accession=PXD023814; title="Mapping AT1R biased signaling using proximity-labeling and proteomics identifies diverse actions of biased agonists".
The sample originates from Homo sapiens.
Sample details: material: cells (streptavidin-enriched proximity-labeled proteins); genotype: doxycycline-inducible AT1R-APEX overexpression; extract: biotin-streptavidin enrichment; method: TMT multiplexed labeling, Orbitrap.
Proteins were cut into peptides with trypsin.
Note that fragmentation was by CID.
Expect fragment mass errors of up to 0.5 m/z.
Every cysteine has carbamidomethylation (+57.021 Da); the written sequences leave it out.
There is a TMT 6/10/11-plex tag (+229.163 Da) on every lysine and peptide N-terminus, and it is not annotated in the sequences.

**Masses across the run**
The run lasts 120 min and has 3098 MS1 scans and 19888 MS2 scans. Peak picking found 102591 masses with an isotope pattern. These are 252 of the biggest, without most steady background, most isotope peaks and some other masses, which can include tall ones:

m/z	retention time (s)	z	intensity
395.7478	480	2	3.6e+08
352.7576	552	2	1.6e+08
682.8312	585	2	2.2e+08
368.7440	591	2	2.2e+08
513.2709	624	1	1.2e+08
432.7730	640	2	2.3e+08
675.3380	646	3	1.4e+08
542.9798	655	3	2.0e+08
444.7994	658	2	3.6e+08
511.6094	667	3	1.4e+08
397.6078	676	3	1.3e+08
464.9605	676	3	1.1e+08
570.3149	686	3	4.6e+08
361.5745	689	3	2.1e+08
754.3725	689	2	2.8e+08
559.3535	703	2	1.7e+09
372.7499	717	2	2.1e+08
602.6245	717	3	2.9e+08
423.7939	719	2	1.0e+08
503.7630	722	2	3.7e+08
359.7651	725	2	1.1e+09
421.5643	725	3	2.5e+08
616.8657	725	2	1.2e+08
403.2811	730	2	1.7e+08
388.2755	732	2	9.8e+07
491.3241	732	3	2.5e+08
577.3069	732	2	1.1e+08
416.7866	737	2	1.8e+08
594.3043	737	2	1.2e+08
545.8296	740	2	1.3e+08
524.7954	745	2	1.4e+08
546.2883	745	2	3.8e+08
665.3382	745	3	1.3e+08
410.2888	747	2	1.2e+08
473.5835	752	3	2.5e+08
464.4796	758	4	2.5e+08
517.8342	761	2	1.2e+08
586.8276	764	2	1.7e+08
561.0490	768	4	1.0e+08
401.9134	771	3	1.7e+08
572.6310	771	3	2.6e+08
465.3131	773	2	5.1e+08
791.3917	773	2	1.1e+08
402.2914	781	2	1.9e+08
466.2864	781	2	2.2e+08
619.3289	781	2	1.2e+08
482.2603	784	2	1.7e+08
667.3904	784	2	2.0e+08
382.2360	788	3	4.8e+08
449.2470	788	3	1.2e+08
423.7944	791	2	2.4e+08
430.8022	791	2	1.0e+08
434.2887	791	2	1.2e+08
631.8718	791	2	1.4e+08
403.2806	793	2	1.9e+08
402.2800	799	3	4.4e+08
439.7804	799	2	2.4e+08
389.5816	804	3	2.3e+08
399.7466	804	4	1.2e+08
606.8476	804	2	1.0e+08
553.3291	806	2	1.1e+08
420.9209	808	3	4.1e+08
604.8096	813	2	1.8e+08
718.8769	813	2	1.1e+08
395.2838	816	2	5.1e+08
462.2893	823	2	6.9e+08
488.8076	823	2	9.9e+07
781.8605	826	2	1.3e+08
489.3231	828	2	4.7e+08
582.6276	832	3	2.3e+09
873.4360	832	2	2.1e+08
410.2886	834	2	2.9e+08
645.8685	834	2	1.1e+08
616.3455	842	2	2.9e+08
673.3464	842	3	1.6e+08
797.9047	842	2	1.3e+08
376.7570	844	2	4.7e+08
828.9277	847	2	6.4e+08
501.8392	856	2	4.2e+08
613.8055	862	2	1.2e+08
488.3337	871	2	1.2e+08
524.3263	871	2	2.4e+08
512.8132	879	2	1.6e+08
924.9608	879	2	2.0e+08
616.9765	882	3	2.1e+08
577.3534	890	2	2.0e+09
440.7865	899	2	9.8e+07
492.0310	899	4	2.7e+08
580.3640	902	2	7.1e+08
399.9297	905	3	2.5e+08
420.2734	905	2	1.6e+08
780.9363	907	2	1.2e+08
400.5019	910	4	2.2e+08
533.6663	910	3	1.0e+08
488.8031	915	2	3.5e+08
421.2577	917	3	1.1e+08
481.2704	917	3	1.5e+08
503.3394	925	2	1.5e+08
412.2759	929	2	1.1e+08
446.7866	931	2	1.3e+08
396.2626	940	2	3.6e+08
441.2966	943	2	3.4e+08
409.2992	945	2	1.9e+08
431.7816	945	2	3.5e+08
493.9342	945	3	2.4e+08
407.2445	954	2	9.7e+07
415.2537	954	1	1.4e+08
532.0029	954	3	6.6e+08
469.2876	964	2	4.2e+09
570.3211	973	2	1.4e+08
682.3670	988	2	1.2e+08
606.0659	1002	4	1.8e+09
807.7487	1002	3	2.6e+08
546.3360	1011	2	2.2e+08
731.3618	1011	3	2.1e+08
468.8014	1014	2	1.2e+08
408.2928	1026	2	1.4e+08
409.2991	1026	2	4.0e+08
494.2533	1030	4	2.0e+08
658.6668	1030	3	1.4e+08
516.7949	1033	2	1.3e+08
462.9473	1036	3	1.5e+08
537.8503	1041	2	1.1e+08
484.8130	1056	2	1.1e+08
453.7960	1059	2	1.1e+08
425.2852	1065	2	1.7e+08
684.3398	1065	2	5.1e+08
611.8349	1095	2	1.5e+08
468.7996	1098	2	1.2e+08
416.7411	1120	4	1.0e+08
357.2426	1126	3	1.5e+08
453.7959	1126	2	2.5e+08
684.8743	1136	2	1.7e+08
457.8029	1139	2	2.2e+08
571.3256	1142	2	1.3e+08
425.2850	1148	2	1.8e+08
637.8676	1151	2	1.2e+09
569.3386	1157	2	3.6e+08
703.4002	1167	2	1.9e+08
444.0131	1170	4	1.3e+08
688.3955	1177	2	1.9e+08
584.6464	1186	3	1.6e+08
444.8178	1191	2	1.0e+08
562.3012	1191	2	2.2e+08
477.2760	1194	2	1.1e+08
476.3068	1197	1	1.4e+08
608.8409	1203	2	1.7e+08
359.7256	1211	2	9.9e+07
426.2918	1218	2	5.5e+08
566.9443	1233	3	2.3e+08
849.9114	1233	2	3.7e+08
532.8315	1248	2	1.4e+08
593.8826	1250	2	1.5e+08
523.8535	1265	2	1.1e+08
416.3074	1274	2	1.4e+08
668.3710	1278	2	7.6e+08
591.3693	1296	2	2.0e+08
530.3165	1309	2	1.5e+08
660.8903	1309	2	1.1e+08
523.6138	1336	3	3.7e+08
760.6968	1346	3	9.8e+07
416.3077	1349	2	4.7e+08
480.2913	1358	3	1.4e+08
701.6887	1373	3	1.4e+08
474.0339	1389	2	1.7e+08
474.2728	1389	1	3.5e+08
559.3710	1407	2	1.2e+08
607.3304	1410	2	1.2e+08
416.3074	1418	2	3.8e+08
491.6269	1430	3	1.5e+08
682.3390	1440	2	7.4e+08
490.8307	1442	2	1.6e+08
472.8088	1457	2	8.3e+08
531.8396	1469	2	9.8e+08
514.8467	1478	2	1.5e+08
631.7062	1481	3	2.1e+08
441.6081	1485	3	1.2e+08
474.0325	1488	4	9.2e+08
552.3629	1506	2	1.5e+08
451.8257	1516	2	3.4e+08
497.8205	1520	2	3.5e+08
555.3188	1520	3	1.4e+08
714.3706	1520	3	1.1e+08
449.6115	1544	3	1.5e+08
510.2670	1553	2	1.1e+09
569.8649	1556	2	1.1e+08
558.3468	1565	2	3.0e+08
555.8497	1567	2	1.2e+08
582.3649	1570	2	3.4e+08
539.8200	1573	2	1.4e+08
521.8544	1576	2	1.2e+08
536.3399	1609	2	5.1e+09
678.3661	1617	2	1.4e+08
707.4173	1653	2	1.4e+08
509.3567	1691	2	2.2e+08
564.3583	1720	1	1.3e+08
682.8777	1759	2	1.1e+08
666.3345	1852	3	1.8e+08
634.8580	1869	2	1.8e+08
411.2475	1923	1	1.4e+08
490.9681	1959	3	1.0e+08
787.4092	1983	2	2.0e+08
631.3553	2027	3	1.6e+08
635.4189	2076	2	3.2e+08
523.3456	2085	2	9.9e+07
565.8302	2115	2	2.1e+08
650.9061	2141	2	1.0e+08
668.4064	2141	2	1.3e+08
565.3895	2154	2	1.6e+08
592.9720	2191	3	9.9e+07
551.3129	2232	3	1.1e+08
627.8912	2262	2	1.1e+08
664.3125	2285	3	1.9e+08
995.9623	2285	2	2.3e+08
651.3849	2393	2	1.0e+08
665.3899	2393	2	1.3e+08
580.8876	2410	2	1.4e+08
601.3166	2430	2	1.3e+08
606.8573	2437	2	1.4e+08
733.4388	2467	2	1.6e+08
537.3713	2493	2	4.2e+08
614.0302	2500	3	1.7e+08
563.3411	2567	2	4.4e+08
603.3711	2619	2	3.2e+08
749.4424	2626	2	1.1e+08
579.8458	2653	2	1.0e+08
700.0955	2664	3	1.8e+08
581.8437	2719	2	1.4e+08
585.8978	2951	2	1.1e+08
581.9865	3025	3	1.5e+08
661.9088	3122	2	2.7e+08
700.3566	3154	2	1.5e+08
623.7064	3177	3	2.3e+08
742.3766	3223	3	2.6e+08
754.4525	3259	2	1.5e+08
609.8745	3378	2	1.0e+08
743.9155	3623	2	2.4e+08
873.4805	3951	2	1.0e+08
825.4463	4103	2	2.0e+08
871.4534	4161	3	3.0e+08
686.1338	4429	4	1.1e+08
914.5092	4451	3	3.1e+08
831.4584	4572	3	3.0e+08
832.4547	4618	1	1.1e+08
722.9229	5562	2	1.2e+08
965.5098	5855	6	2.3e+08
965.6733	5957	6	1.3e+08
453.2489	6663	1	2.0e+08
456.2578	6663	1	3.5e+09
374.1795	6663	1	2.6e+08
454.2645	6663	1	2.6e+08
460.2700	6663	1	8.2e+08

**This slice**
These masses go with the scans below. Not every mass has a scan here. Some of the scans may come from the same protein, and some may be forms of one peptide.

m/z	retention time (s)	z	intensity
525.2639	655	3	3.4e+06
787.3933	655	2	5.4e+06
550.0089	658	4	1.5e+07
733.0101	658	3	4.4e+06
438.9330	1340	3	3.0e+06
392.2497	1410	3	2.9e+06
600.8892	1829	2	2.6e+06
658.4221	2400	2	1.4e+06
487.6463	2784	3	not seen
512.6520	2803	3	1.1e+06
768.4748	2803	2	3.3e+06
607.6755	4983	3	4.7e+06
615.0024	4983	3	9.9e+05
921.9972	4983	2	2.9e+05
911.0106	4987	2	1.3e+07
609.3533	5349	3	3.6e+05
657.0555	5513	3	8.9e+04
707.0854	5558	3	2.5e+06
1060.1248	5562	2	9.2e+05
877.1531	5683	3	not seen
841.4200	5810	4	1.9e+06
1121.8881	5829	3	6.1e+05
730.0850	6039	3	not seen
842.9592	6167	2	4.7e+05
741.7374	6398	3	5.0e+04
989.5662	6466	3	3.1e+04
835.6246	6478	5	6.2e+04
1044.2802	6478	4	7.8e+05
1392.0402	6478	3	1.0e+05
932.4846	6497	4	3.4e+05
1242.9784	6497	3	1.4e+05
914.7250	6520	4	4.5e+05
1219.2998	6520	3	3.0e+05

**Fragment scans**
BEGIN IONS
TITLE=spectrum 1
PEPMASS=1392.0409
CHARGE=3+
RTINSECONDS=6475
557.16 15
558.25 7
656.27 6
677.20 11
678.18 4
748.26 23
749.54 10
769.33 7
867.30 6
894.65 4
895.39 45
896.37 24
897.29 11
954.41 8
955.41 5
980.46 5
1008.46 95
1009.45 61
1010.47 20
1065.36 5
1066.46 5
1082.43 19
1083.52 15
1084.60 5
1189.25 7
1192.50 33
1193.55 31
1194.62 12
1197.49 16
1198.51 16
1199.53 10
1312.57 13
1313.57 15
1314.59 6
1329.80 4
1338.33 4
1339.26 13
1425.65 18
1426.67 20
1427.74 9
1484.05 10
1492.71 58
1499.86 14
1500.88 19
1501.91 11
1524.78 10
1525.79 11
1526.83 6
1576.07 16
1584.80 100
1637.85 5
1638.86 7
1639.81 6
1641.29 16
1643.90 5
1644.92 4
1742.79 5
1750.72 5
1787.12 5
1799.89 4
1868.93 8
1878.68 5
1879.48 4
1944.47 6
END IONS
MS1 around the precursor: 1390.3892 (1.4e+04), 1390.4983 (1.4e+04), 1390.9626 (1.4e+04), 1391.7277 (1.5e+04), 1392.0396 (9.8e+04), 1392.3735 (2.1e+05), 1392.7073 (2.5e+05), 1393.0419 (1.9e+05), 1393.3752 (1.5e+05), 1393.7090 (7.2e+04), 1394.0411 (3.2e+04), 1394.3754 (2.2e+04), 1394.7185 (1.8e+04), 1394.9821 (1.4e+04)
Interpretation: MSTQAFLPSPPLPSDMLTYTELVLDDQGQLVHMNR
Assignment confidence: 99%
Alternative assignments: n/a
Protein: Acetyl-CoA carboxylase 1 (ACACA, Q13085)
Fragment matches:
| m/z | ion |
|---|---|
| 557.16 | y4 |
| 558.25 | y4 isotope |
| 656.27 | y5 |
| 677.20 | b4 |
| 678.18 | b4 isotope |
| 748.26 | b5 |
| 769.33 | y6 |
| 867.30 | a6 |
| 895.39 | b6 |
| 896.37 | b6 isotope |
| 954.41 | y8 |
| 955.41 | y8 isotope |
| 980.46 | a7 |
| 1008.46 | b7 |
| 1009.45 | b7 isotope |
| 1065.36 | y9-NH3 |
| 1082.43 | y9 |
| 1083.52 | y9 isotope |
| 1192.50 | b9 |
| 1193.55 | b9 isotope |
| 1197.49 | y10 |
| 1312.57 | y11 |
| 1338.33 | y23++ |
| 1425.65 | y12 |
| 1426.67 | y12 isotope |
| 1499.86 | b12 |
| 1524.78 | y13 |
| 1525.79 | y13 isotope |
| 1637.85 | y14 |
| 1750.72 | b30-H2O++ |
| 1868.93 | b32-H2O++ |

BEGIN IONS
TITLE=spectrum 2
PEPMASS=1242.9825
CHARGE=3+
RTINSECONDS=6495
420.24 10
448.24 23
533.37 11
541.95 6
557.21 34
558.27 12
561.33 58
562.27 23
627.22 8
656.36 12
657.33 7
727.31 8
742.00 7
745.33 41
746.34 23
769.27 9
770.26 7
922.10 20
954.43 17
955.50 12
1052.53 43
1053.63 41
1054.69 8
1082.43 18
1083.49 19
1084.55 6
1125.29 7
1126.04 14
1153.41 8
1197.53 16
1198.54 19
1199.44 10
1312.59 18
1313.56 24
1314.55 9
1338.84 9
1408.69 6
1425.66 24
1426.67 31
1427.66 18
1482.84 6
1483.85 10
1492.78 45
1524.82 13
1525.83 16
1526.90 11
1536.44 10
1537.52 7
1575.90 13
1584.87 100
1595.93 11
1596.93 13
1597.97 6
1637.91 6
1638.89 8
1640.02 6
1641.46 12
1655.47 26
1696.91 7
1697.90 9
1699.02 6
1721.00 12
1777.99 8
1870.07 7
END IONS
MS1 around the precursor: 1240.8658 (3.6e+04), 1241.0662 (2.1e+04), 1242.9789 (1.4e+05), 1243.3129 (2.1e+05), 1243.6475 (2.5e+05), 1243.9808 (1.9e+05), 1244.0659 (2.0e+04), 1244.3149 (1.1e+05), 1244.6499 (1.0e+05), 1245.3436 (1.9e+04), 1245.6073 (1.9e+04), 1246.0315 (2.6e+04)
Compared with scan 1, this peptide measures about 447.18 Da lighter. The peaks in common include that scan's y6, y8, y9, y10, y11, y12, y13 and y14. Shifted by that mass: that scan's b6 to 448.24 (b2 here), b7 to 561.33 (b3 here), b9 to 745.33 (b5 here), b12 to 1052.53 (b8 here).
Interpretation: AFLPSPPLPSDMLTYTELVLDDQGQLVHMNR
Assignment confidence: 90%
Alternative assignments: n/a
Protein: Acetyl-CoA carboxylase 1 (ACACA, Q13085)
Fragment matches:
| m/z | ion |
|---|---|
| 420.24 | y3 or a2 |
| 448.24 | b2 |
| 533.37 | a3 |
| 541.95 | y9++ |
| 557.21 | y4 |
| 558.27 | y4 isotope |
| 561.33 | b3 |
| 562.27 | b3 isotope |
| 656.36 | y5 |
| 727.31 | b5-H2O |
| 742.00 | b12++ |
| 745.33 | b5 |
| 746.34 | b5 isotope |
| 769.27 | y6 |
| 954.43 | y8 |
| 955.50 | y8 isotope |
| 1052.53 | b8 |
| 1082.43 | y9 |
| 1197.53 | y10 |
| 1312.59 | y11 |
| 1408.69 | y12-NH3 |
| 1425.66 | y12 |
| 1482.84 | b12 |
| 1524.82 | y13 |
| 1536.44 | b26++ |
| 1595.93 | b13 |
| 1596.93 | b13 isotope |
| 1637.91 | y14 |
| 1638.89 | y14 isotope |
| 1696.91 | b14 |
| 1697.90 | b14 isotope |

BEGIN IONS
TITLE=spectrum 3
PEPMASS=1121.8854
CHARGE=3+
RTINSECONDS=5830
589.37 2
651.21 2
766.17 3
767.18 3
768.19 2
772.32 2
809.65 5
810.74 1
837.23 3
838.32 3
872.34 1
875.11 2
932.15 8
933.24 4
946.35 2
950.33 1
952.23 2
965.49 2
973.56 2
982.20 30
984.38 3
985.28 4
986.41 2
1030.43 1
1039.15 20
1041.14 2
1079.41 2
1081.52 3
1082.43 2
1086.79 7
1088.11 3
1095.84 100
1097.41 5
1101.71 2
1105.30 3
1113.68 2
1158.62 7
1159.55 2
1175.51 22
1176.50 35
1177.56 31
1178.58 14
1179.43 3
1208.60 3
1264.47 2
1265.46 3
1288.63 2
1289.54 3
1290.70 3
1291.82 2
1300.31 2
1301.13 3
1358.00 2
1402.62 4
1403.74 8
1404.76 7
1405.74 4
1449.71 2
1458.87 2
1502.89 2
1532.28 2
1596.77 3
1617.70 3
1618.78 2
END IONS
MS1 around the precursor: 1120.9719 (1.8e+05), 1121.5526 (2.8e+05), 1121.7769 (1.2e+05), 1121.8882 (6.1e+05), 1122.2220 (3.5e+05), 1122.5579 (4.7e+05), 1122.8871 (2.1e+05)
Interpretation: HLDYLIQ[Deamidated]CTNEMNVNIPQLADSLFER
Assignment confidence: 40%
Alternative assignments: HLDYLIQCTN[Deamidated]EMNVNIPQLADSLFER (prob. 25%); HLDYLIQCTNEMNVNIPQ[Deamidated]LADSLFER (prob. 5%)
The peaks do not settle the modification site.
Protein: Phosphatidylinositol-binding clathrin assembly protein (PICALM, Q13492), if the peptide is right
Fragment matches, assuming the first:
| m/z | ion |
|---|---|
| 651.21 | y5 |
| 766.17 | y6 |
| 837.23 | y7 |
| 950.33 | y8 |
| 984.38 | b6 |
| 1175.51 | y10 |
| 1288.63 | y11 |
| 1402.62 | y12 |
| 1617.70 | b11 |
| 1618.78 | b11 isotope |

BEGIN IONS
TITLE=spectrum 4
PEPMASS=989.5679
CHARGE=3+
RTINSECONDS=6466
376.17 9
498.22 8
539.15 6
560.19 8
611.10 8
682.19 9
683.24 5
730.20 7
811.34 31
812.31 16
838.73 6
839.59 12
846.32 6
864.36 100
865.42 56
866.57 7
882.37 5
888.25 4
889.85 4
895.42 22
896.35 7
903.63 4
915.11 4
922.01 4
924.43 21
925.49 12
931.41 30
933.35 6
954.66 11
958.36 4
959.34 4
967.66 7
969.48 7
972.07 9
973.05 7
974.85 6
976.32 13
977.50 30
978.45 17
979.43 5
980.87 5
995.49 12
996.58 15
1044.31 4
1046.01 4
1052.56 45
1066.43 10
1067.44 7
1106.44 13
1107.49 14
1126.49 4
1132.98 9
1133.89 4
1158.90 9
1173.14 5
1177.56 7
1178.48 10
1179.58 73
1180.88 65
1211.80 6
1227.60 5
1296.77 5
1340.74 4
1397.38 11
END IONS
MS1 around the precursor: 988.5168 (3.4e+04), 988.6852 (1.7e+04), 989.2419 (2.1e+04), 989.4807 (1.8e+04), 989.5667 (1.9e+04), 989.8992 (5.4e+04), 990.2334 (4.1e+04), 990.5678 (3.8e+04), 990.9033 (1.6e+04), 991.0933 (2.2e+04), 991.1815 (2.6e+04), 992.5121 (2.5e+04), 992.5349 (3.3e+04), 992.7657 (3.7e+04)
Interpretation: ISTYSTIAIPSIEAIAELPLDYK
Assignment confidence: 99%
Alternative assignments: n/a
Protein: 5'-nucleotidase domain-containing protein 1 (NT5DC1, Q5TFE4)
Fragment matches:
| m/z | ion |
|---|---|
| 376.17 | y1 |
| 498.22 | b7++ |
| 539.15 | y2 |
| 682.19 | b11++ |
| 864.36 | y5 |
| 865.42 | y5 isotope |
| 882.37 | b6 |
| 895.42 | b15++ |
| 922.01 | b16-H2O++ |
| 931.41 | b16++ |
| 977.50 | y6 |
| 978.45 | y6 isotope |
| 995.49 | b7 |
| 1052.56 | b18++ |
| 1066.43 | b8 |
| 1067.44 | b8 isotope |
| 1106.44 | y7 |
| 1177.56 | y8 |
| 1179.58 | b9 |

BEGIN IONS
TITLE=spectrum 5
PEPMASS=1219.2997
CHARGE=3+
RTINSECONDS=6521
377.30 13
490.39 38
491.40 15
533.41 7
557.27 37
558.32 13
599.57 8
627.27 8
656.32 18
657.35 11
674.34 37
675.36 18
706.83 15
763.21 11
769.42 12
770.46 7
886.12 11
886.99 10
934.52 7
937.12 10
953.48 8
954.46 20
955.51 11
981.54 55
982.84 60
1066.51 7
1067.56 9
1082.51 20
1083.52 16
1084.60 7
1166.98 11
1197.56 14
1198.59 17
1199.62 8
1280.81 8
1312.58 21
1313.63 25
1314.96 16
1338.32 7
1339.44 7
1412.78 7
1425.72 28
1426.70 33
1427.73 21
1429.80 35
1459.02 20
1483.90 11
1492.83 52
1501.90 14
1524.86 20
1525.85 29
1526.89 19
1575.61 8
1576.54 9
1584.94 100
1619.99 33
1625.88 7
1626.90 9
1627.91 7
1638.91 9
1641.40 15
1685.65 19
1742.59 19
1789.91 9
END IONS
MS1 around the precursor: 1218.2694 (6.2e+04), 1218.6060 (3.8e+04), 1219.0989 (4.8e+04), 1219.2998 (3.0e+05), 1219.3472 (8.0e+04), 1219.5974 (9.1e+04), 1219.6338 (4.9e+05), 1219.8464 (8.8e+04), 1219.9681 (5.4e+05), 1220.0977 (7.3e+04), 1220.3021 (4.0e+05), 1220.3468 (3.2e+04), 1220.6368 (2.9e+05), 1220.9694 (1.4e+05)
Against scan 2, the neutral mass is about 71.05 Da lighter. The peaks in common include that scan's y4, y5, y6, y8, y9, y10, y11 and y12. Moved by the same mass: that scan's b2 to 377.30 (b1 here), b3 to 490.39 (b2 here), b5 to 674.34 (b4 here), b8 to 981.54 (b7 here), b13 to 1524.86 (b12 here).
Interpretation: FLPSPPLPSDMLTYTELVLDDQGQLVHMNR
Assignment confidence: 99%
Alternative assignments: n/a
Protein: Acetyl-CoA carboxylase 1 (ACACA, Q13085)
Fragment matches:
| m/z | ion |
|---|---|
| 377.30 | b1 |
| 490.39 | b2 |
| 491.40 | b2 isotope |
| 557.27 | y4 |
| 558.32 | y4 isotope |
| 599.57 | y10++ |
| 656.32 | y5 |
| 674.34 | b4 |
| 675.36 | b4 isotope |
| 763.21 | y13++ or b12++ |
| 769.42 | y6 |
| 770.46 | y6 isotope |
| 934.52 | y16++ |
| 954.46 | y8 |
| 955.51 | y8 isotope |
| 981.54 | b7 |
| 1082.51 | y9 |
| 1083.52 | y9 isotope |
| 1197.56 | y10 |
| 1280.81 | b10 or y22-H2O++ |
| 1312.58 | y11 |
| 1338.32 | y23++ |
| 1425.72 | y12 |
| 1524.86 | b12 |
| 1625.88 | b13 |
| 1626.90 | b13 isotope |

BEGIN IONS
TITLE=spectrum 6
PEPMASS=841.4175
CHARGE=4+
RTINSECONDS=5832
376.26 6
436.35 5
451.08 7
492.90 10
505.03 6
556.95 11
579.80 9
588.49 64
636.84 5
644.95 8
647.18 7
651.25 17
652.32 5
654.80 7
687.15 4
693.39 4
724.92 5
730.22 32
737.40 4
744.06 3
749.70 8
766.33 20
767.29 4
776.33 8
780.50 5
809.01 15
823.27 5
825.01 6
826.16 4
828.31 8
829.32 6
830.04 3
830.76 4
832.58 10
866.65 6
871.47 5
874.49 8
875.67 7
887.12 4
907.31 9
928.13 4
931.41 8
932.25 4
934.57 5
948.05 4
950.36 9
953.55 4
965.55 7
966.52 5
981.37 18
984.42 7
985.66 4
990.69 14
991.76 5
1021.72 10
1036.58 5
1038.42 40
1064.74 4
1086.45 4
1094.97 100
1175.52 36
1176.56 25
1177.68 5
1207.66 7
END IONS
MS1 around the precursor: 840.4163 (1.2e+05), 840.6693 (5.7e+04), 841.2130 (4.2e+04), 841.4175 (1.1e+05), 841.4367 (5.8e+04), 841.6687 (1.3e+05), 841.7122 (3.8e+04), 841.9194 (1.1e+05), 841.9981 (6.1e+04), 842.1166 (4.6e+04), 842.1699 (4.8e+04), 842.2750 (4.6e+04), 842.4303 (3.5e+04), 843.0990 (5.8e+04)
Interpretation: HLDYLIQCTNEMNVNIPQLADSLFER
Assignment confidence: 90%
Alternative assignments: n/a
Protein: Phosphatidylinositol-binding clathrin assembly protein (PICALM, Q13492)
Fragment matches:
| m/z | ion |
|---|---|
| 451.08 | y3 |
| 492.90 | b6++ |
| 556.95 | b7++ |
| 588.49 | y10++ |
| 644.95 | y11++ |
| 651.25 | y5 |
| 652.32 | y5 isotope |
| 766.33 | y6 |
| 767.29 | y6 isotope |
| 809.01 | b11++ |
| 871.47 | b5 |
| 931.41 | b13++ |
| 950.36 | y8 |
| 981.37 | b14++ |
| 984.42 | b6 |
| 1038.42 | b15++ |
| 1094.97 | b16++ |
| 1175.52 | y10 |
| 1176.56 | y10 isotope |

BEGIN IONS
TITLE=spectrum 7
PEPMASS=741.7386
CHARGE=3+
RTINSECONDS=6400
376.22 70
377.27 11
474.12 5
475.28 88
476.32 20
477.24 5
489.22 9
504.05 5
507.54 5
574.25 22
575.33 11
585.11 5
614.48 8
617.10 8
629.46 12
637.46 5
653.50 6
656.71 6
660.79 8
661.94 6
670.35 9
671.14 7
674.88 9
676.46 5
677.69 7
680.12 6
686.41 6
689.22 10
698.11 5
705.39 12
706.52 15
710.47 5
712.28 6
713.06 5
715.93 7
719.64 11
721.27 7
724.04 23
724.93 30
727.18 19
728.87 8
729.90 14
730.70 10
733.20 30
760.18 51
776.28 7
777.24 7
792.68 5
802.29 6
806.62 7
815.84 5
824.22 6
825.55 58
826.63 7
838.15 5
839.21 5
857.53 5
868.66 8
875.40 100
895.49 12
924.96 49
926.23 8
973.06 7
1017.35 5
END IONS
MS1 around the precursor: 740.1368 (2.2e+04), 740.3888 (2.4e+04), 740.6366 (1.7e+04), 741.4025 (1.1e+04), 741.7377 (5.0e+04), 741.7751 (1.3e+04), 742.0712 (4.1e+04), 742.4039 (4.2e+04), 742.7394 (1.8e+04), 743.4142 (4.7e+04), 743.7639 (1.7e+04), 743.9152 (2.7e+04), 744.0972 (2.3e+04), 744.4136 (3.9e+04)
Interpretation: TENCIIDCLVAMVVK
Assignment confidence: 98%
Alternative assignments: n/a
Protein: HEAT repeat-containing protein 1 (HEATR1, Q9H583)
Fragment matches:
| m/z | ion |
|---|---|
| 376.22 | y1 |
| 377.27 | y1 isotope |
| 475.28 | y2 |
| 476.32 | y2 isotope |
| 574.25 | b3 |
| 575.33 | b3 isotope |
| 674.88 | b9++ |
| 689.22 | y10++ |
| 705.39 | y4 |
| 760.18 | b11++ |
| 825.55 | y12++ or b12++ |
| 857.53 | y6-H2O |
| 875.40 | y6 or b13++ |
| 924.96 | b14++ |

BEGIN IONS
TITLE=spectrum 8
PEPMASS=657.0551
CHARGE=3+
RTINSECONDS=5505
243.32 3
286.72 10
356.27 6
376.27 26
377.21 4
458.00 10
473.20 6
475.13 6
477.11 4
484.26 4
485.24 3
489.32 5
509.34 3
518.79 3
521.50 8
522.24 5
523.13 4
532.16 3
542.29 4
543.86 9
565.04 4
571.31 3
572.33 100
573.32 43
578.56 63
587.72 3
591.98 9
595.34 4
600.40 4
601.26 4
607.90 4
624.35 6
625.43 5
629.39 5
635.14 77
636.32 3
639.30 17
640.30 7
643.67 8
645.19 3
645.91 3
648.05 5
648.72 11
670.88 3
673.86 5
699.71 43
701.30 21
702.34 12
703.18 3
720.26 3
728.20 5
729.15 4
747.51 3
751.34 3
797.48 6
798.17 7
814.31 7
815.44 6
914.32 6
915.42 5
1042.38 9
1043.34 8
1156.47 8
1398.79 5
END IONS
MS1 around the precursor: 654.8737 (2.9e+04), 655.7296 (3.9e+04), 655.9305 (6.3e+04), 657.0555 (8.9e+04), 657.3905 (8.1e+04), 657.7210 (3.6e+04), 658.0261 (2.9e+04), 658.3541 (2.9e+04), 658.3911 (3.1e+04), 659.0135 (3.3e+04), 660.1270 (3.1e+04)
Interpretation: GVNDLWQILEPVK
Assignment confidence: 99%
Alternative assignments: n/a
Protein: Flap endonuclease GEN homolog 1 (GEN1, Q17RS7)
Fragment matches:
| m/z | ion |
|---|---|
| 286.72 | y3++ |
| 376.27 | y1 |
| 377.21 | y1 isotope |
| 458.00 | b6++ |
| 475.13 | y2 |
| 572.33 | y3 |
| 573.32 | y3 isotope |
| 578.56 | b8++ |
| 635.14 | b9++ |
| 699.71 | b10++ |
| 701.30 | y4 |
| 702.34 | y4 isotope |
| 728.20 | b5 |
| 814.31 | y5 |
| 914.32 | b6 |
| 1042.38 | b7 |

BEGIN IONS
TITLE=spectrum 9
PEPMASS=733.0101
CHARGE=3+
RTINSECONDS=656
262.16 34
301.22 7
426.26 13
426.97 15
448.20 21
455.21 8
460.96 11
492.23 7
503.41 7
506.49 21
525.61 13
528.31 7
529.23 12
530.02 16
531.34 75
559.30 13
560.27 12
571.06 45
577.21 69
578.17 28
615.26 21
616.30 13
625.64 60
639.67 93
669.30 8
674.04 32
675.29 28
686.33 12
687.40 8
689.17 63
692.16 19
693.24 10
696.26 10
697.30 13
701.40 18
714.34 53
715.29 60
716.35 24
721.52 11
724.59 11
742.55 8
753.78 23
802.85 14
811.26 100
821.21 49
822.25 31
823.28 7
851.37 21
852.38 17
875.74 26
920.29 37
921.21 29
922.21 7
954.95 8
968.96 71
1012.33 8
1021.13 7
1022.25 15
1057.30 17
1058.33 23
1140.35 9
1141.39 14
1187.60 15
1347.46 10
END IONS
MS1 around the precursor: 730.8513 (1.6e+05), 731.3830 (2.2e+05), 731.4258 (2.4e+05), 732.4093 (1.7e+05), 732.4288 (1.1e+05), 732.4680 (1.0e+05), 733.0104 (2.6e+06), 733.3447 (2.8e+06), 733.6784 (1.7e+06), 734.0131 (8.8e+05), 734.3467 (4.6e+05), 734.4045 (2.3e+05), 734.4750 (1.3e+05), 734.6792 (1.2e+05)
Interpretation: ALNSVHCEHVEDEGESR
Assignment confidence: 99%
Alternative assignments: n/a
Protein: Acetyl-CoA carboxylase 1 (ACACA, Q13085)
Fragment matches:
| m/z | ion |
|---|---|
| 262.16 | y2 |
| 301.22 | b1 |
| 426.26 | b6++ |
| 448.20 | y4 |
| 460.96 | y8++ |
| 506.49 | b7++ |
| 528.31 | b3 |
| 529.23 | y9++ |
| 571.06 | b8++ |
| 577.21 | y5 |
| 578.17 | y5 isotope |
| 615.26 | b4 |
| 639.67 | b9++ |
| 674.04 | y11++ |
| 686.33 | a5 |
| 689.17 | b10++ |
| 692.16 | y6 |
| 693.24 | y6 isotope |
| 696.26 | b5-H2O |
| 697.30 | b5-NH3 |
| 714.34 | b5 |
| 742.55 | y12++ |
| 753.78 | b11++ |
| 811.26 | b12++ |
| 821.21 | y7 |
| 822.25 | y7 isotope |
| 851.37 | b6 |
| 875.74 | b13++ |
| 920.29 | y8 |
| 1012.33 | b16++ |
| 1057.30 | y9 |
| 1140.35 | b8 |

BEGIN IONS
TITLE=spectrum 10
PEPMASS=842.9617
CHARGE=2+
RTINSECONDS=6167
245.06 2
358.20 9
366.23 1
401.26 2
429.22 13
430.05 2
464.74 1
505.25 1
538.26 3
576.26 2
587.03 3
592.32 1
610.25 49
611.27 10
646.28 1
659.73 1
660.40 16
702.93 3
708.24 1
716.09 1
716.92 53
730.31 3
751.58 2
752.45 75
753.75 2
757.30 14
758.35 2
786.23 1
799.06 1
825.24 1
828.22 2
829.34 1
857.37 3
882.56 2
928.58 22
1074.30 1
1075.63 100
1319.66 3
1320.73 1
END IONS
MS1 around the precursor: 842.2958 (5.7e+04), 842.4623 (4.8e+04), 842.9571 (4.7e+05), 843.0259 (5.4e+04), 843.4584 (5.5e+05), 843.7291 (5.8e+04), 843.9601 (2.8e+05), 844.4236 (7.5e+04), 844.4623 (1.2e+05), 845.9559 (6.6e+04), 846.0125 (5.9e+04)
Interpretation: LTLDNAAFPFLAY
Assignment confidence: 90%
Alternative assignments: n/a
Protein: Transferrin receptor protein 1 (TFRC, P02786)
Fragment matches:
| m/z | ion |
|---|---|
| 610.25 | y5 |
| 611.27 | y5 isotope |
| 757.30 | y6 |
| 828.22 | y7 |
| 829.34 | y7 isotope |
| 857.37 | b6 |
| 928.58 | b7 |
| 1075.63 | b8 |
| 1319.66 | b10 |
| 1320.73 | b10 isotope |

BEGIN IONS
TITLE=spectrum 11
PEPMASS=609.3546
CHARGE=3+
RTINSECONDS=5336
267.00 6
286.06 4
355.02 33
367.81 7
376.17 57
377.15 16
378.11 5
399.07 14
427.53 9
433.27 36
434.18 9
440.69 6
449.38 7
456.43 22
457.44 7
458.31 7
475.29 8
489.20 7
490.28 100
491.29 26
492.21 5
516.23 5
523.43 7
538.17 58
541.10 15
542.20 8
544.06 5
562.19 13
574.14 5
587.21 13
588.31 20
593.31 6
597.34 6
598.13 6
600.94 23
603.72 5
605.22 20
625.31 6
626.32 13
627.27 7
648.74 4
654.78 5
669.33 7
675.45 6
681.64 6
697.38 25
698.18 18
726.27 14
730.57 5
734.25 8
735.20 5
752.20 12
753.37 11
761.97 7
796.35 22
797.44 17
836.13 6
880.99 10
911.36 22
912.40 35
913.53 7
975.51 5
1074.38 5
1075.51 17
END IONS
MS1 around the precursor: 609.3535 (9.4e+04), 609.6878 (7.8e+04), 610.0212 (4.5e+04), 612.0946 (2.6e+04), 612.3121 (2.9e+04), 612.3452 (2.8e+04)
Interpretation: LIGLAVDYFDGGK
Assignment confidence: 99%
Alternative assignments: n/a
Protein: Lysophospholipid acyltransferase 5 (LPCAT3, Q6P1A2)
Fragment matches:
| m/z | ion |
|---|---|
| 376.17 | y1 |
| 377.15 | y1 isotope |
| 399.07 | b6++ |
| 433.27 | y2 |
| 434.18 | y2 isotope |
| 456.43 | b7++ or b2 |
| 458.31 | y6++ |
| 490.28 | y3 |
| 491.29 | y3 isotope |
| 538.17 | b8++ |
| 587.21 | y4-H2O |
| 588.31 | y4-NH3 |
| 600.94 | y9++ |
| 605.22 | y4 |
| 626.32 | b4 |
| 697.38 | b5 or b11++ |
| 726.27 | b12++ |
| 734.25 | y5-H2O |
| 752.20 | y5 |
| 796.35 | b6 |
| 911.36 | b7 |

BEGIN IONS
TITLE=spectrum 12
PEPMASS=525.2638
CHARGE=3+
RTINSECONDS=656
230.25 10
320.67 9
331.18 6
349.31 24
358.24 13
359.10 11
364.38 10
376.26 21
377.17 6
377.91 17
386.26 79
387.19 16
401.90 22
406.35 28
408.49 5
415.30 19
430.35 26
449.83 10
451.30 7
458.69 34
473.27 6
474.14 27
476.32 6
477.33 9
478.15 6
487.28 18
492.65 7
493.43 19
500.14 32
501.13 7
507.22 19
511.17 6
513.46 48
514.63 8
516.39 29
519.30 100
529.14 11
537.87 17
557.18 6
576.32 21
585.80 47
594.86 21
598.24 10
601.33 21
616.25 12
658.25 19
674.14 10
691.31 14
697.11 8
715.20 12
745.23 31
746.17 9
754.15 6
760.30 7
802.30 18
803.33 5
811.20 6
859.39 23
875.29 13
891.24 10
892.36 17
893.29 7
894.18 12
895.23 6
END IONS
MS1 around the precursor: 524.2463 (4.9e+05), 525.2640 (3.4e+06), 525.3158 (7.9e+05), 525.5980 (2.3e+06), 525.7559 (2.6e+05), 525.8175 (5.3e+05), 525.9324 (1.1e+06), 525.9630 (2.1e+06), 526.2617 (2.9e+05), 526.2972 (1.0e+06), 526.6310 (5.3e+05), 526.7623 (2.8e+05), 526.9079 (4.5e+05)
Interpretation: LDASEGGGGTNPGGR
Assignment confidence: 99%
Alternative assignments: n/a
Protein: Protocadherin-7 (PCDH7, O60245)
Fragment matches:
| m/z | ion |
|---|---|
| 358.24 | y8++ |
| 386.26 | y4 |
| 387.19 | y4 isotope |
| 415.30 | y10++ |
| 430.35 | b7++ or a2 |
| 449.83 | b8-H2O++ |
| 458.69 | b8++ |
| 487.28 | b9++ |
| 500.14 | y5 |
| 501.13 | y5 isotope |
| 511.17 | b3-H2O |
| 519.30 | prec-H2O+++ |
| 537.87 | b10++ |
| 585.80 | b11-H2O++ |
| 594.86 | b11++ |
| 598.24 | b4-H2O |
| 601.33 | y6 |
| 616.25 | b4 or y14++ |
| 658.25 | y7 |
| 715.20 | y8 |
| 745.23 | b5 |
| 746.17 | b5 isotope |
| 802.30 | b6 |
| 803.33 | b6 isotope |
| 859.39 | b7 |

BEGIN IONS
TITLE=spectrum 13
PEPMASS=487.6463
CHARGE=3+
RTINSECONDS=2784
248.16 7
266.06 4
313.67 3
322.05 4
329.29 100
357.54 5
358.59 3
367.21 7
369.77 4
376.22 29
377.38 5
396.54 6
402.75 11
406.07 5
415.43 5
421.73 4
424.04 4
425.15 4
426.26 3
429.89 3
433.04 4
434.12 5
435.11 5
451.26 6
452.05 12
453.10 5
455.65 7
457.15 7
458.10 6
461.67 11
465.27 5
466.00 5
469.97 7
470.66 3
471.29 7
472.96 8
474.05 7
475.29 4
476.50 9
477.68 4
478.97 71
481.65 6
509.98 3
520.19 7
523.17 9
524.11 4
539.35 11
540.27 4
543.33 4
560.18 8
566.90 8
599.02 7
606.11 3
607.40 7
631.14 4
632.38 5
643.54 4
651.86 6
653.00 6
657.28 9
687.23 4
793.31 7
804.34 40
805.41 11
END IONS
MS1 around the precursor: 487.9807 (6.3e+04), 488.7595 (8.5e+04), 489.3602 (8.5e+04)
Interpretation: LPVPPAPPSK
Assignment confidence: 50%
Alternative assignments: n/a
Protein: Protein FAM53C (FAM53C, Q9NYF3), if the peptide is right
Fragment matches:
| m/z | ion |
|---|---|
| 329.29 | y4++ |
| 376.22 | y1 |
| 377.38 | y1 isotope |
| 402.75 | b6++ |
| 461.67 | y7++ |
| 539.35 | b3 |
| 540.27 | b3 isotope |
| 657.28 | y4 |
| 804.34 | b6 |
| 805.41 | b6 isotope |

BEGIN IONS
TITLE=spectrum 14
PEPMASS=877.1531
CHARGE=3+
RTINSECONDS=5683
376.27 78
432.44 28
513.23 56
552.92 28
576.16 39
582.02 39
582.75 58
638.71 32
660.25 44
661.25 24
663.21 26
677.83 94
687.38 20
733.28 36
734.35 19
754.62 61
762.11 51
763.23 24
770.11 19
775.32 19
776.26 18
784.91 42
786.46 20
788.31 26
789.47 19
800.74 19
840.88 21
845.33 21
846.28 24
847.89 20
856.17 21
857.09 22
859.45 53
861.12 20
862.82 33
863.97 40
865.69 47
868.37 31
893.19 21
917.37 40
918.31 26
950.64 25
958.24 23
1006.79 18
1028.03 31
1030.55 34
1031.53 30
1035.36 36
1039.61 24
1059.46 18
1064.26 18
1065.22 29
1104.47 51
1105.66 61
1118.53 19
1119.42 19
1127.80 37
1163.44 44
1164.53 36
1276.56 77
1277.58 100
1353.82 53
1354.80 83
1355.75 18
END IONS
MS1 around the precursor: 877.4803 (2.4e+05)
Interpretation: ACDSVTSNVLPLLLEQFHK
Assignment confidence: 99%
Alternative assignments: n/a
Protein: MMS19 nucleotide excision repair protein homolog (MMS19, Q96T76)
Fragment matches:
| m/z | ion |
|---|---|
| 376.27 | y1 |
| 513.23 | y2 |
| 576.16 | b3 |
| 582.75 | b9++ |
| 638.71 | b10++ |
| 660.25 | y3 |
| 661.25 | y3 isotope |
| 663.21 | b4 |
| 677.83 | y9++ |
| 687.38 | b11++ |
| 788.31 | y4 |
| 800.74 | b13++ |
| 840.88 | y12++ |
| 845.33 | b6-H2O |
| 847.89 | b14-H2O++ |
| 857.09 | b14++ |
| 917.37 | y5 |
| 918.31 | y5 isotope |
| 1028.03 | y16++ |
| 1030.55 | y6 |
| 1059.46 | b17++ |
| 1064.26 | b8 |
| 1118.53 | b18-H2O++ |
| 1127.80 | b18++ |
| 1163.44 | b9 |
| 1164.53 | b9 isotope |
| 1276.56 | b10 |
| 1353.82 | y9 |

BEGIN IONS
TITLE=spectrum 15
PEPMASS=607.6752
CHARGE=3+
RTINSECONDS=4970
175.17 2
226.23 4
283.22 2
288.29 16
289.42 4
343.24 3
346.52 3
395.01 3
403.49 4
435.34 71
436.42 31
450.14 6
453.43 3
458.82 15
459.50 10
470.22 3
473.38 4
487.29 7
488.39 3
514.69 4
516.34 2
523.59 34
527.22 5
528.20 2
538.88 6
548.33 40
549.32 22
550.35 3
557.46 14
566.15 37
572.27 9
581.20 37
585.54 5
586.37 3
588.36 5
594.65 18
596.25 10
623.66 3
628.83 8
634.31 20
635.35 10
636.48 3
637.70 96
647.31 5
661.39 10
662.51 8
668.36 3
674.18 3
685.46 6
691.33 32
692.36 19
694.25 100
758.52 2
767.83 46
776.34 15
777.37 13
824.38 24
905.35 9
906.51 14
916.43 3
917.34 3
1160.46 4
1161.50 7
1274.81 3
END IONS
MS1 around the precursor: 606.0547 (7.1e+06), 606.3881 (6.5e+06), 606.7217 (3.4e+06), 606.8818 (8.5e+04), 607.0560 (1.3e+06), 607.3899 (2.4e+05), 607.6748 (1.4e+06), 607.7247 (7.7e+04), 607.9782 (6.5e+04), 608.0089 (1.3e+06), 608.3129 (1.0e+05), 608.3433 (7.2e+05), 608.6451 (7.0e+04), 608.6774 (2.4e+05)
Interpretation: IGSFGPQEDLLFLR
Assignment confidence: 99%
Alternative assignments: n/a
Protein: Acetyl-CoA carboxylase 1 (ACACA, Q13085)
Fragment matches:
| m/z | ion |
|---|---|
| 175.17 | y1 |
| 288.29 | y2 |
| 343.24 | b1 |
| 435.34 | y3 |
| 453.43 | y7++ |
| 458.82 | b7++ |
| 487.29 | b3 |
| 488.39 | b3 isotope |
| 523.59 | b8++ |
| 548.33 | y4 |
| 566.15 | y9++ |
| 572.27 | b9-H2O++ or b9-NH3++ |
| 581.20 | b9++ |
| 594.65 | y10++ |
| 634.31 | b4 |
| 635.35 | b4 isotope |
| 637.70 | b10++ |
| 661.39 | y5 |
| 668.36 | y11++ |
| 691.33 | b5 |
| 692.36 | b5 isotope |
| 694.25 | b11++ |
| 767.83 | b12++ |
| 776.34 | y6 |
| 824.38 | b13++ |
| 905.35 | y7 |
| 916.43 | b7 |
| 1160.46 | b9 |

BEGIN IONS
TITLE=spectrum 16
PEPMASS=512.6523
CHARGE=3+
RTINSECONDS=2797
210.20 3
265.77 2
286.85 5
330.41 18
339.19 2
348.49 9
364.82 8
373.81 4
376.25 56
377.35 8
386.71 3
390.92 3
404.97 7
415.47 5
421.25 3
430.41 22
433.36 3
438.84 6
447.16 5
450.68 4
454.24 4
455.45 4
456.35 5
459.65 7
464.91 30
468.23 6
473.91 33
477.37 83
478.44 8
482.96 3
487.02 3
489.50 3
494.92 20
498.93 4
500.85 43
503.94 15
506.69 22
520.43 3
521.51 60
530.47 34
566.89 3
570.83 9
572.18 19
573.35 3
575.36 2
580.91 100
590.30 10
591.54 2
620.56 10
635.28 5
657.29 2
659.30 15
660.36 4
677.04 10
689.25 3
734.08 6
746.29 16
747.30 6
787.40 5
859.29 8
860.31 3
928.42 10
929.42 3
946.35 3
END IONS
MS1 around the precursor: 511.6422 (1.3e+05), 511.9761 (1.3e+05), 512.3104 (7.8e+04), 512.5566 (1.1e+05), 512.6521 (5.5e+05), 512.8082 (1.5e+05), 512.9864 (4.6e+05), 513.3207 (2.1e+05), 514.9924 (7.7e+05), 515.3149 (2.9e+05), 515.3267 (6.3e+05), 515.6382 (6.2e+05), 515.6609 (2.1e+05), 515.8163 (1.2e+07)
Interpretation: SLASTGLSLTK
Assignment confidence: 99%
Alternative assignments: n/a
Protein: Phosphatidylinositol-binding clathrin assembly protein (PICALM, Q13492)
Fragment matches:
| m/z | ion |
|---|---|
| 364.82 | b6-H2O++ |
| 373.81 | b6++ |
| 376.25 | y1 |
| 377.35 | y1 isotope |
| 430.41 | b7++ or b2 |
| 464.91 | b8-H2O++ |
| 473.91 | b8++ |
| 477.37 | y2 |
| 478.44 | y2 isotope |
| 506.69 | prec-H2O+++ |
| 521.51 | b9-H2O++ |
| 530.47 | b9++ |
| 580.91 | b10++ |
| 590.30 | y3 |
| 659.30 | y4-H2O |
| 689.25 | b5 |
| 746.29 | b6 |
| 747.30 | b6 isotope |
| 859.29 | b7 |
| 860.31 | b7 isotope |
| 928.42 | b8-H2O |
| 929.42 | b8-H2O isotope |
| 946.35 | b8 |

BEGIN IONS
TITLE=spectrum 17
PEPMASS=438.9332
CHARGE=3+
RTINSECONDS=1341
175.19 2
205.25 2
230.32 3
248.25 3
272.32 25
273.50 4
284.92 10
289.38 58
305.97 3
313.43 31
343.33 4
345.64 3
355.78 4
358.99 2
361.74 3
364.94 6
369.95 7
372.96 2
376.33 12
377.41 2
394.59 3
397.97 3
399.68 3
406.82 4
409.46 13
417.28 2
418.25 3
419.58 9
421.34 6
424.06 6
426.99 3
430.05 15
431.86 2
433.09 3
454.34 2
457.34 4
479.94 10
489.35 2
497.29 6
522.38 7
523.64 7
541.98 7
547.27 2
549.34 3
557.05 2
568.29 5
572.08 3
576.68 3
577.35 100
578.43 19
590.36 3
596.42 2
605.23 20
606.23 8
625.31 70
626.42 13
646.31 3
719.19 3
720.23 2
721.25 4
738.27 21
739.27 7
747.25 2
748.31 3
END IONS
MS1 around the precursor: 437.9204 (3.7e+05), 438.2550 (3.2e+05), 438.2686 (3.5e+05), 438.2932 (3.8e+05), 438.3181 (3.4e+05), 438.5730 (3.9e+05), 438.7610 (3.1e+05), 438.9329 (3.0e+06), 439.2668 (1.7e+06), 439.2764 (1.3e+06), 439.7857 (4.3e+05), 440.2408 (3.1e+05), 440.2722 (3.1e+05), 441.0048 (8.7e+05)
Interpretation: LPQGLPAHPR
Assignment confidence: 99%
Alternative assignments: n/a
Protein: Junctional cadherin 5-associated protein (JCAD, Q9P266)
Fragment matches:
| m/z | ion |
|---|---|
| 175.19 | y1 |
| 272.32 | y2 |
| 284.92 | b3++ |
| 289.38 | y5++ |
| 313.43 | b4++ |
| 343.33 | b1 |
| 409.46 | b6-H2O++ or y3 |
| 568.29 | b3 |
| 577.35 | y5 |
| 578.43 | y5 isotope |
| 625.31 | b4 |
| 626.42 | b4 isotope |
| 738.27 | b5 |
| 739.27 | b5 isotope |

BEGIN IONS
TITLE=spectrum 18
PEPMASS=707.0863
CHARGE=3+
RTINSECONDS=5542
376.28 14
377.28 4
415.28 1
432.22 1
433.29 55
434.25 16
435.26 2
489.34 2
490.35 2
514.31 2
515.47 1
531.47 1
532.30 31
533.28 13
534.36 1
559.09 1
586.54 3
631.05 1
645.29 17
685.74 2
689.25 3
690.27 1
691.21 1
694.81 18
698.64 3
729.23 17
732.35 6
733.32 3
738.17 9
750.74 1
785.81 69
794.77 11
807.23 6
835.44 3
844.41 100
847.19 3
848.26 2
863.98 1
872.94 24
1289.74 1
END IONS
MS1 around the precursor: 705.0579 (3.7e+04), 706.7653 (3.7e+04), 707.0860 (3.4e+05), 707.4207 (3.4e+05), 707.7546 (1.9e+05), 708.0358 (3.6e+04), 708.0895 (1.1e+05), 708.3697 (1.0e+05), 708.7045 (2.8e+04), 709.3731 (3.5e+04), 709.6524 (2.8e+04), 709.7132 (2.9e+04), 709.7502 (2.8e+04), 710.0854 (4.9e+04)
Interpretation: LFEIDPTSGVVSLVGK
Assignment confidence: 99%
Alternative assignments: n/a
Protein: Protocadherin-7 (PCDH7, O60245)
Fragment matches:
| m/z | ion |
|---|---|
| 376.28 | y1 |
| 377.28 | y1 isotope |
| 433.29 | y2 |
| 434.25 | y2 isotope |
| 532.30 | y3 |
| 533.28 | y3 isotope |
| 645.29 | y4 |
| 694.81 | y12++ or b11++ |
| 729.23 | b12-H2O++ or b12-NH3++ |
| 738.17 | b12++ |
| 785.81 | b13-H2O++ |
| 794.77 | b13++ |
| 844.41 | b14++ |
| 847.19 | b5 |
| 872.94 | b15++ |

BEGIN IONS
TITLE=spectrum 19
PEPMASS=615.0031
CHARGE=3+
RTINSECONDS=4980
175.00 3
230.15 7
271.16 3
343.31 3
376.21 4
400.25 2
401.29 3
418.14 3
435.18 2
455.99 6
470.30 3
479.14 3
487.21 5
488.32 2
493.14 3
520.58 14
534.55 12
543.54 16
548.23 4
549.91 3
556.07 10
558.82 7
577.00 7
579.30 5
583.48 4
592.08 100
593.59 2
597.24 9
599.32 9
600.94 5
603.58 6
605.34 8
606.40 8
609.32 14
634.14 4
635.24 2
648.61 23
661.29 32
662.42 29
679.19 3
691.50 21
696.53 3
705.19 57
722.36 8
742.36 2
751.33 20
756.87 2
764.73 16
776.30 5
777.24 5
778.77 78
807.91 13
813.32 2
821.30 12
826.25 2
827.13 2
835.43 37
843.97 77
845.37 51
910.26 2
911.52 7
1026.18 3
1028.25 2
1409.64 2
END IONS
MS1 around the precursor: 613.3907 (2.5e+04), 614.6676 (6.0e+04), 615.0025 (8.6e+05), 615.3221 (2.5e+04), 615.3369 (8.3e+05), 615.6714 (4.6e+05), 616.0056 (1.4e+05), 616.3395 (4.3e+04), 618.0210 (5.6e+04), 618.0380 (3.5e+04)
Compared with scan 15, the neutral mass is about 21.98 Da heavier. The peaks in common include that scan's b1, b3, b5, y1, y3, y4, y5 and y6. Moved by the same mass, divided by the ion's charge: scan 15's b8++ to 534.55, b9++ to 592.08, b10++ to 648.61, b11++ to 705.19, b12++ to 778.77.
Interpretation: IGSFGPQEDLLFLR with a sodium ion in place of a proton (+21.982 Da); the site is not settled
Assignment confidence: 90%
Alternative assignments: n/a
Protein: Acetyl-CoA carboxylase 1 (ACACA, Q13085)
Fragment matches:
| m/z | ion |
|---|---|
| 175.00 | y1 |
| 271.16 | y2-NH3 |
| 343.31 | b1 |
| 400.25 | b2 |
| 435.18 | y3 |
| 487.21 | b3 |
| 488.32 | b3 isotope |
| 534.55 | b8++ |
| 548.23 | y4 |
| 577.00 | y9++ |
| 592.08 | b9++ |
| 605.34 | y10++ |
| 606.40 | a4 |
| 609.32 | prec-H2O+++ |
| 648.61 | b10++ |
| 661.29 | y5 |
| 679.19 | y11++ |
| 691.50 | b5 |
| 705.19 | b11++ |
| 722.36 | y12++ |
| 751.33 | y13++ |
| 776.30 | y6 |
| 778.77 | b12++ |
| 835.43 | b13++ |

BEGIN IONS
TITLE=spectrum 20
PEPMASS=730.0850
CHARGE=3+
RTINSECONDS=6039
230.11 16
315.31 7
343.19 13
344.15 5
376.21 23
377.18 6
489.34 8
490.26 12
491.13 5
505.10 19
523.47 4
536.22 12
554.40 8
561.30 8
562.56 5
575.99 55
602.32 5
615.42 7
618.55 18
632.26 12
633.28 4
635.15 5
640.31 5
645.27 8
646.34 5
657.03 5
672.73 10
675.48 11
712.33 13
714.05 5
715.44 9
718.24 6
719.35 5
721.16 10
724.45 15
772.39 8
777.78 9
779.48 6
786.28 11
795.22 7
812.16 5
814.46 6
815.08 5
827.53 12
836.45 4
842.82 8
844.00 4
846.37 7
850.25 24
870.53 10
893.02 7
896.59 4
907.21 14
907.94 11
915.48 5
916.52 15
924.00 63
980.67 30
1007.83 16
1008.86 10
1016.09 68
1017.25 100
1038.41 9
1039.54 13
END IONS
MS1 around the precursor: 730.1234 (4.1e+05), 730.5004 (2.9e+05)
Interpretation: unknown

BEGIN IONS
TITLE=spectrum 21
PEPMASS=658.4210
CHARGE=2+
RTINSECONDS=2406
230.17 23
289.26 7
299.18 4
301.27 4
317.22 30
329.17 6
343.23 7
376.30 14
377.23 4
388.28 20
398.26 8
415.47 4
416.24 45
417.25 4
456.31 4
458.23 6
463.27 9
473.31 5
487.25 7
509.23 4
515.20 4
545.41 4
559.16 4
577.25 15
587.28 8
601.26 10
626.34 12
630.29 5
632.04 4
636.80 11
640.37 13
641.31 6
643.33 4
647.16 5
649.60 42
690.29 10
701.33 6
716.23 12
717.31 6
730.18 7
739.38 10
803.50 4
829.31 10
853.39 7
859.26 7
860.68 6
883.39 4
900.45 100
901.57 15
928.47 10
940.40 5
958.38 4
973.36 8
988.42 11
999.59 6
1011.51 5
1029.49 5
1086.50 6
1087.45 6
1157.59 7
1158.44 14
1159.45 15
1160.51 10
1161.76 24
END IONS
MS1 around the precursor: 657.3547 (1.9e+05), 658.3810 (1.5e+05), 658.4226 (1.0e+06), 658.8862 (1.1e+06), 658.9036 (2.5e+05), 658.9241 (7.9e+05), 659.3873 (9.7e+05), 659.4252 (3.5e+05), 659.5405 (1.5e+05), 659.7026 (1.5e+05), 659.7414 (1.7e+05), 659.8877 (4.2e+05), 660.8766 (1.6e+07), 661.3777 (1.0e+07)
Interpretation: SVPLLNSK
Assignment confidence: 99%
Alternative assignments: n/a
Protein: Acetyl-CoA carboxylase 1 (ACACA, Q13085)
Fragment matches:
| m/z | ion |
|---|---|
| 289.26 | a1 |
| 317.22 | b1 |
| 376.30 | y1 |
| 377.23 | y1 isotope |
| 388.28 | a2 |
| 398.26 | b2-H2O |
| 416.24 | b2 |
| 417.25 | b2 isotope |
| 463.27 | y2 |
| 577.25 | y3 |
| 626.34 | b4 |
| 649.60 | prec-H2O++ |
| 690.29 | y4 |
| 739.38 | b5 |
| 803.50 | y5 |
| 853.39 | b6 |
| 883.39 | y6-NH3 |
| 900.45 | y6 |
| 901.57 | y6 isotope |
| 940.40 | b7 |
| 999.59 | y7 |

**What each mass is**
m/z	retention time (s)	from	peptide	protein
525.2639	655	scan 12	LDASEGGGGTNPGGR	PCDH7
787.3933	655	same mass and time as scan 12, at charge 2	LDASEGGGGTNPGGR	PCDH7
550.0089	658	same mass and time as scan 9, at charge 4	ALNSVHCEHVEDEGESR	ACACA
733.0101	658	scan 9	ALNSVHCEHVEDEGESR	ACACA
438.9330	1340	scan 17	LPQGLPAHPR	JCAD
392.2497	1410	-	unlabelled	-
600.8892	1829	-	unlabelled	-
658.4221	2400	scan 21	SVPLLNSK	ACACA
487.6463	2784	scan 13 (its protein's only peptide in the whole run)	LPVPPAPPSK (uncertain)	FAM53C, if the peptide is right (rests on one peptide)
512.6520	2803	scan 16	SLASTGLSLTK	PICALM
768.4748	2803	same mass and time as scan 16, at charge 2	SLASTGLSLTK	PICALM
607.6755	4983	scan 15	IGSFGPQEDLLFLR	ACACA
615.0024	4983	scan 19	IGSFGPQEDLLFLR plus a sodium ion in place of a proton (+21.982 Da), site not determined	ACACA
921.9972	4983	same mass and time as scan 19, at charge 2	IGSFGPQEDLLFLR with a sodium ion in place of a proton (+21.982 Da); the site is not settled	ACACA
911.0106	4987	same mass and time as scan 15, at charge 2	IGSFGPQEDLLFLR	ACACA
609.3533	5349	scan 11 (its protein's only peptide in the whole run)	LIGLAVDYFDGGK	LPCAT3 (rests on one peptide)
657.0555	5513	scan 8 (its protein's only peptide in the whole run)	GVNDLWQILEPVK	GEN1 (rests on one peptide)
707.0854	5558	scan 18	LFEIDPTSGVVSLVGK	PCDH7
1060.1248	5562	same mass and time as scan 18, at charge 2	LFEIDPTSGVVSLVGK	PCDH7
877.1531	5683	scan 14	ACDSVTSNVLPLLLEQFHK	MMS19
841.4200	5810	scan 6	HLDYLIQCTNEMNVNIPQLADSLFER	PICALM
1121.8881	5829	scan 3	HLDYLIQ[Deamidated]CTNEMNVNIPQLADSLFER (only a guess)	PICALM, if the peptide is right
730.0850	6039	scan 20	unlabelled	-
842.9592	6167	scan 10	LTLDNAAFPFLAY	TFRC
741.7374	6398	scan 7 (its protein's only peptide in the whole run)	TENCIIDCLVAMVVK	HEATR1 (rests on one peptide)
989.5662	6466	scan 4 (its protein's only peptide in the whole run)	ISTYSTIAIPSIEAIAELPLDYK	NT5DC1 (rests on one peptide)
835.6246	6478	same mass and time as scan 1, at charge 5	MSTQAFLPSPPLPSDMLTYTELVLDDQGQLVHMNR	ACACA
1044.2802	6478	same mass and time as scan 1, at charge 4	MSTQAFLPSPPLPSDMLTYTELVLDDQGQLVHMNR	ACACA
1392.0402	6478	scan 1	MSTQAFLPSPPLPSDMLTYTELVLDDQGQLVHMNR	ACACA
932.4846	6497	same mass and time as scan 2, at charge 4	AFLPSPPLPSDMLTYTELVLDDQGQLVHMNR	ACACA
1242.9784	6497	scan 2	AFLPSPPLPSDMLTYTELVLDDQGQLVHMNR	ACACA
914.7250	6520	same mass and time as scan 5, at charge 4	FLPSPPLPSDMLTYTELVLDDQGQLVHMNR	ACACA
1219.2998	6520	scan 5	FLPSPPLPSDMLTYTELVLDDQGQLVHMNR	ACACA

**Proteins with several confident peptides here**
- Scans 1, 2, 5, 9, 15, 19 and 21: 6 peptides of Acetyl-CoA carboxylase 1 (ACACA, Q13085). These scans cover residues 1616-1650, 1688-1701, 1763-1779 and 1909-1916 of its 2346 residues.
- Scans 6 and 16: 2 peptides of Phosphatidylinositol-binding clathrin assembly protein (PICALM, Q13492). These scans cover residues 41-66 and 308-318 of its 652 residues. Scan 3 may belong here too.
- Scans 12 and 18: 2 peptides of Protocadherin-7 (PCDH7, O60245). These scans cover residues 226-240 and 791-806 of its 1069 residues.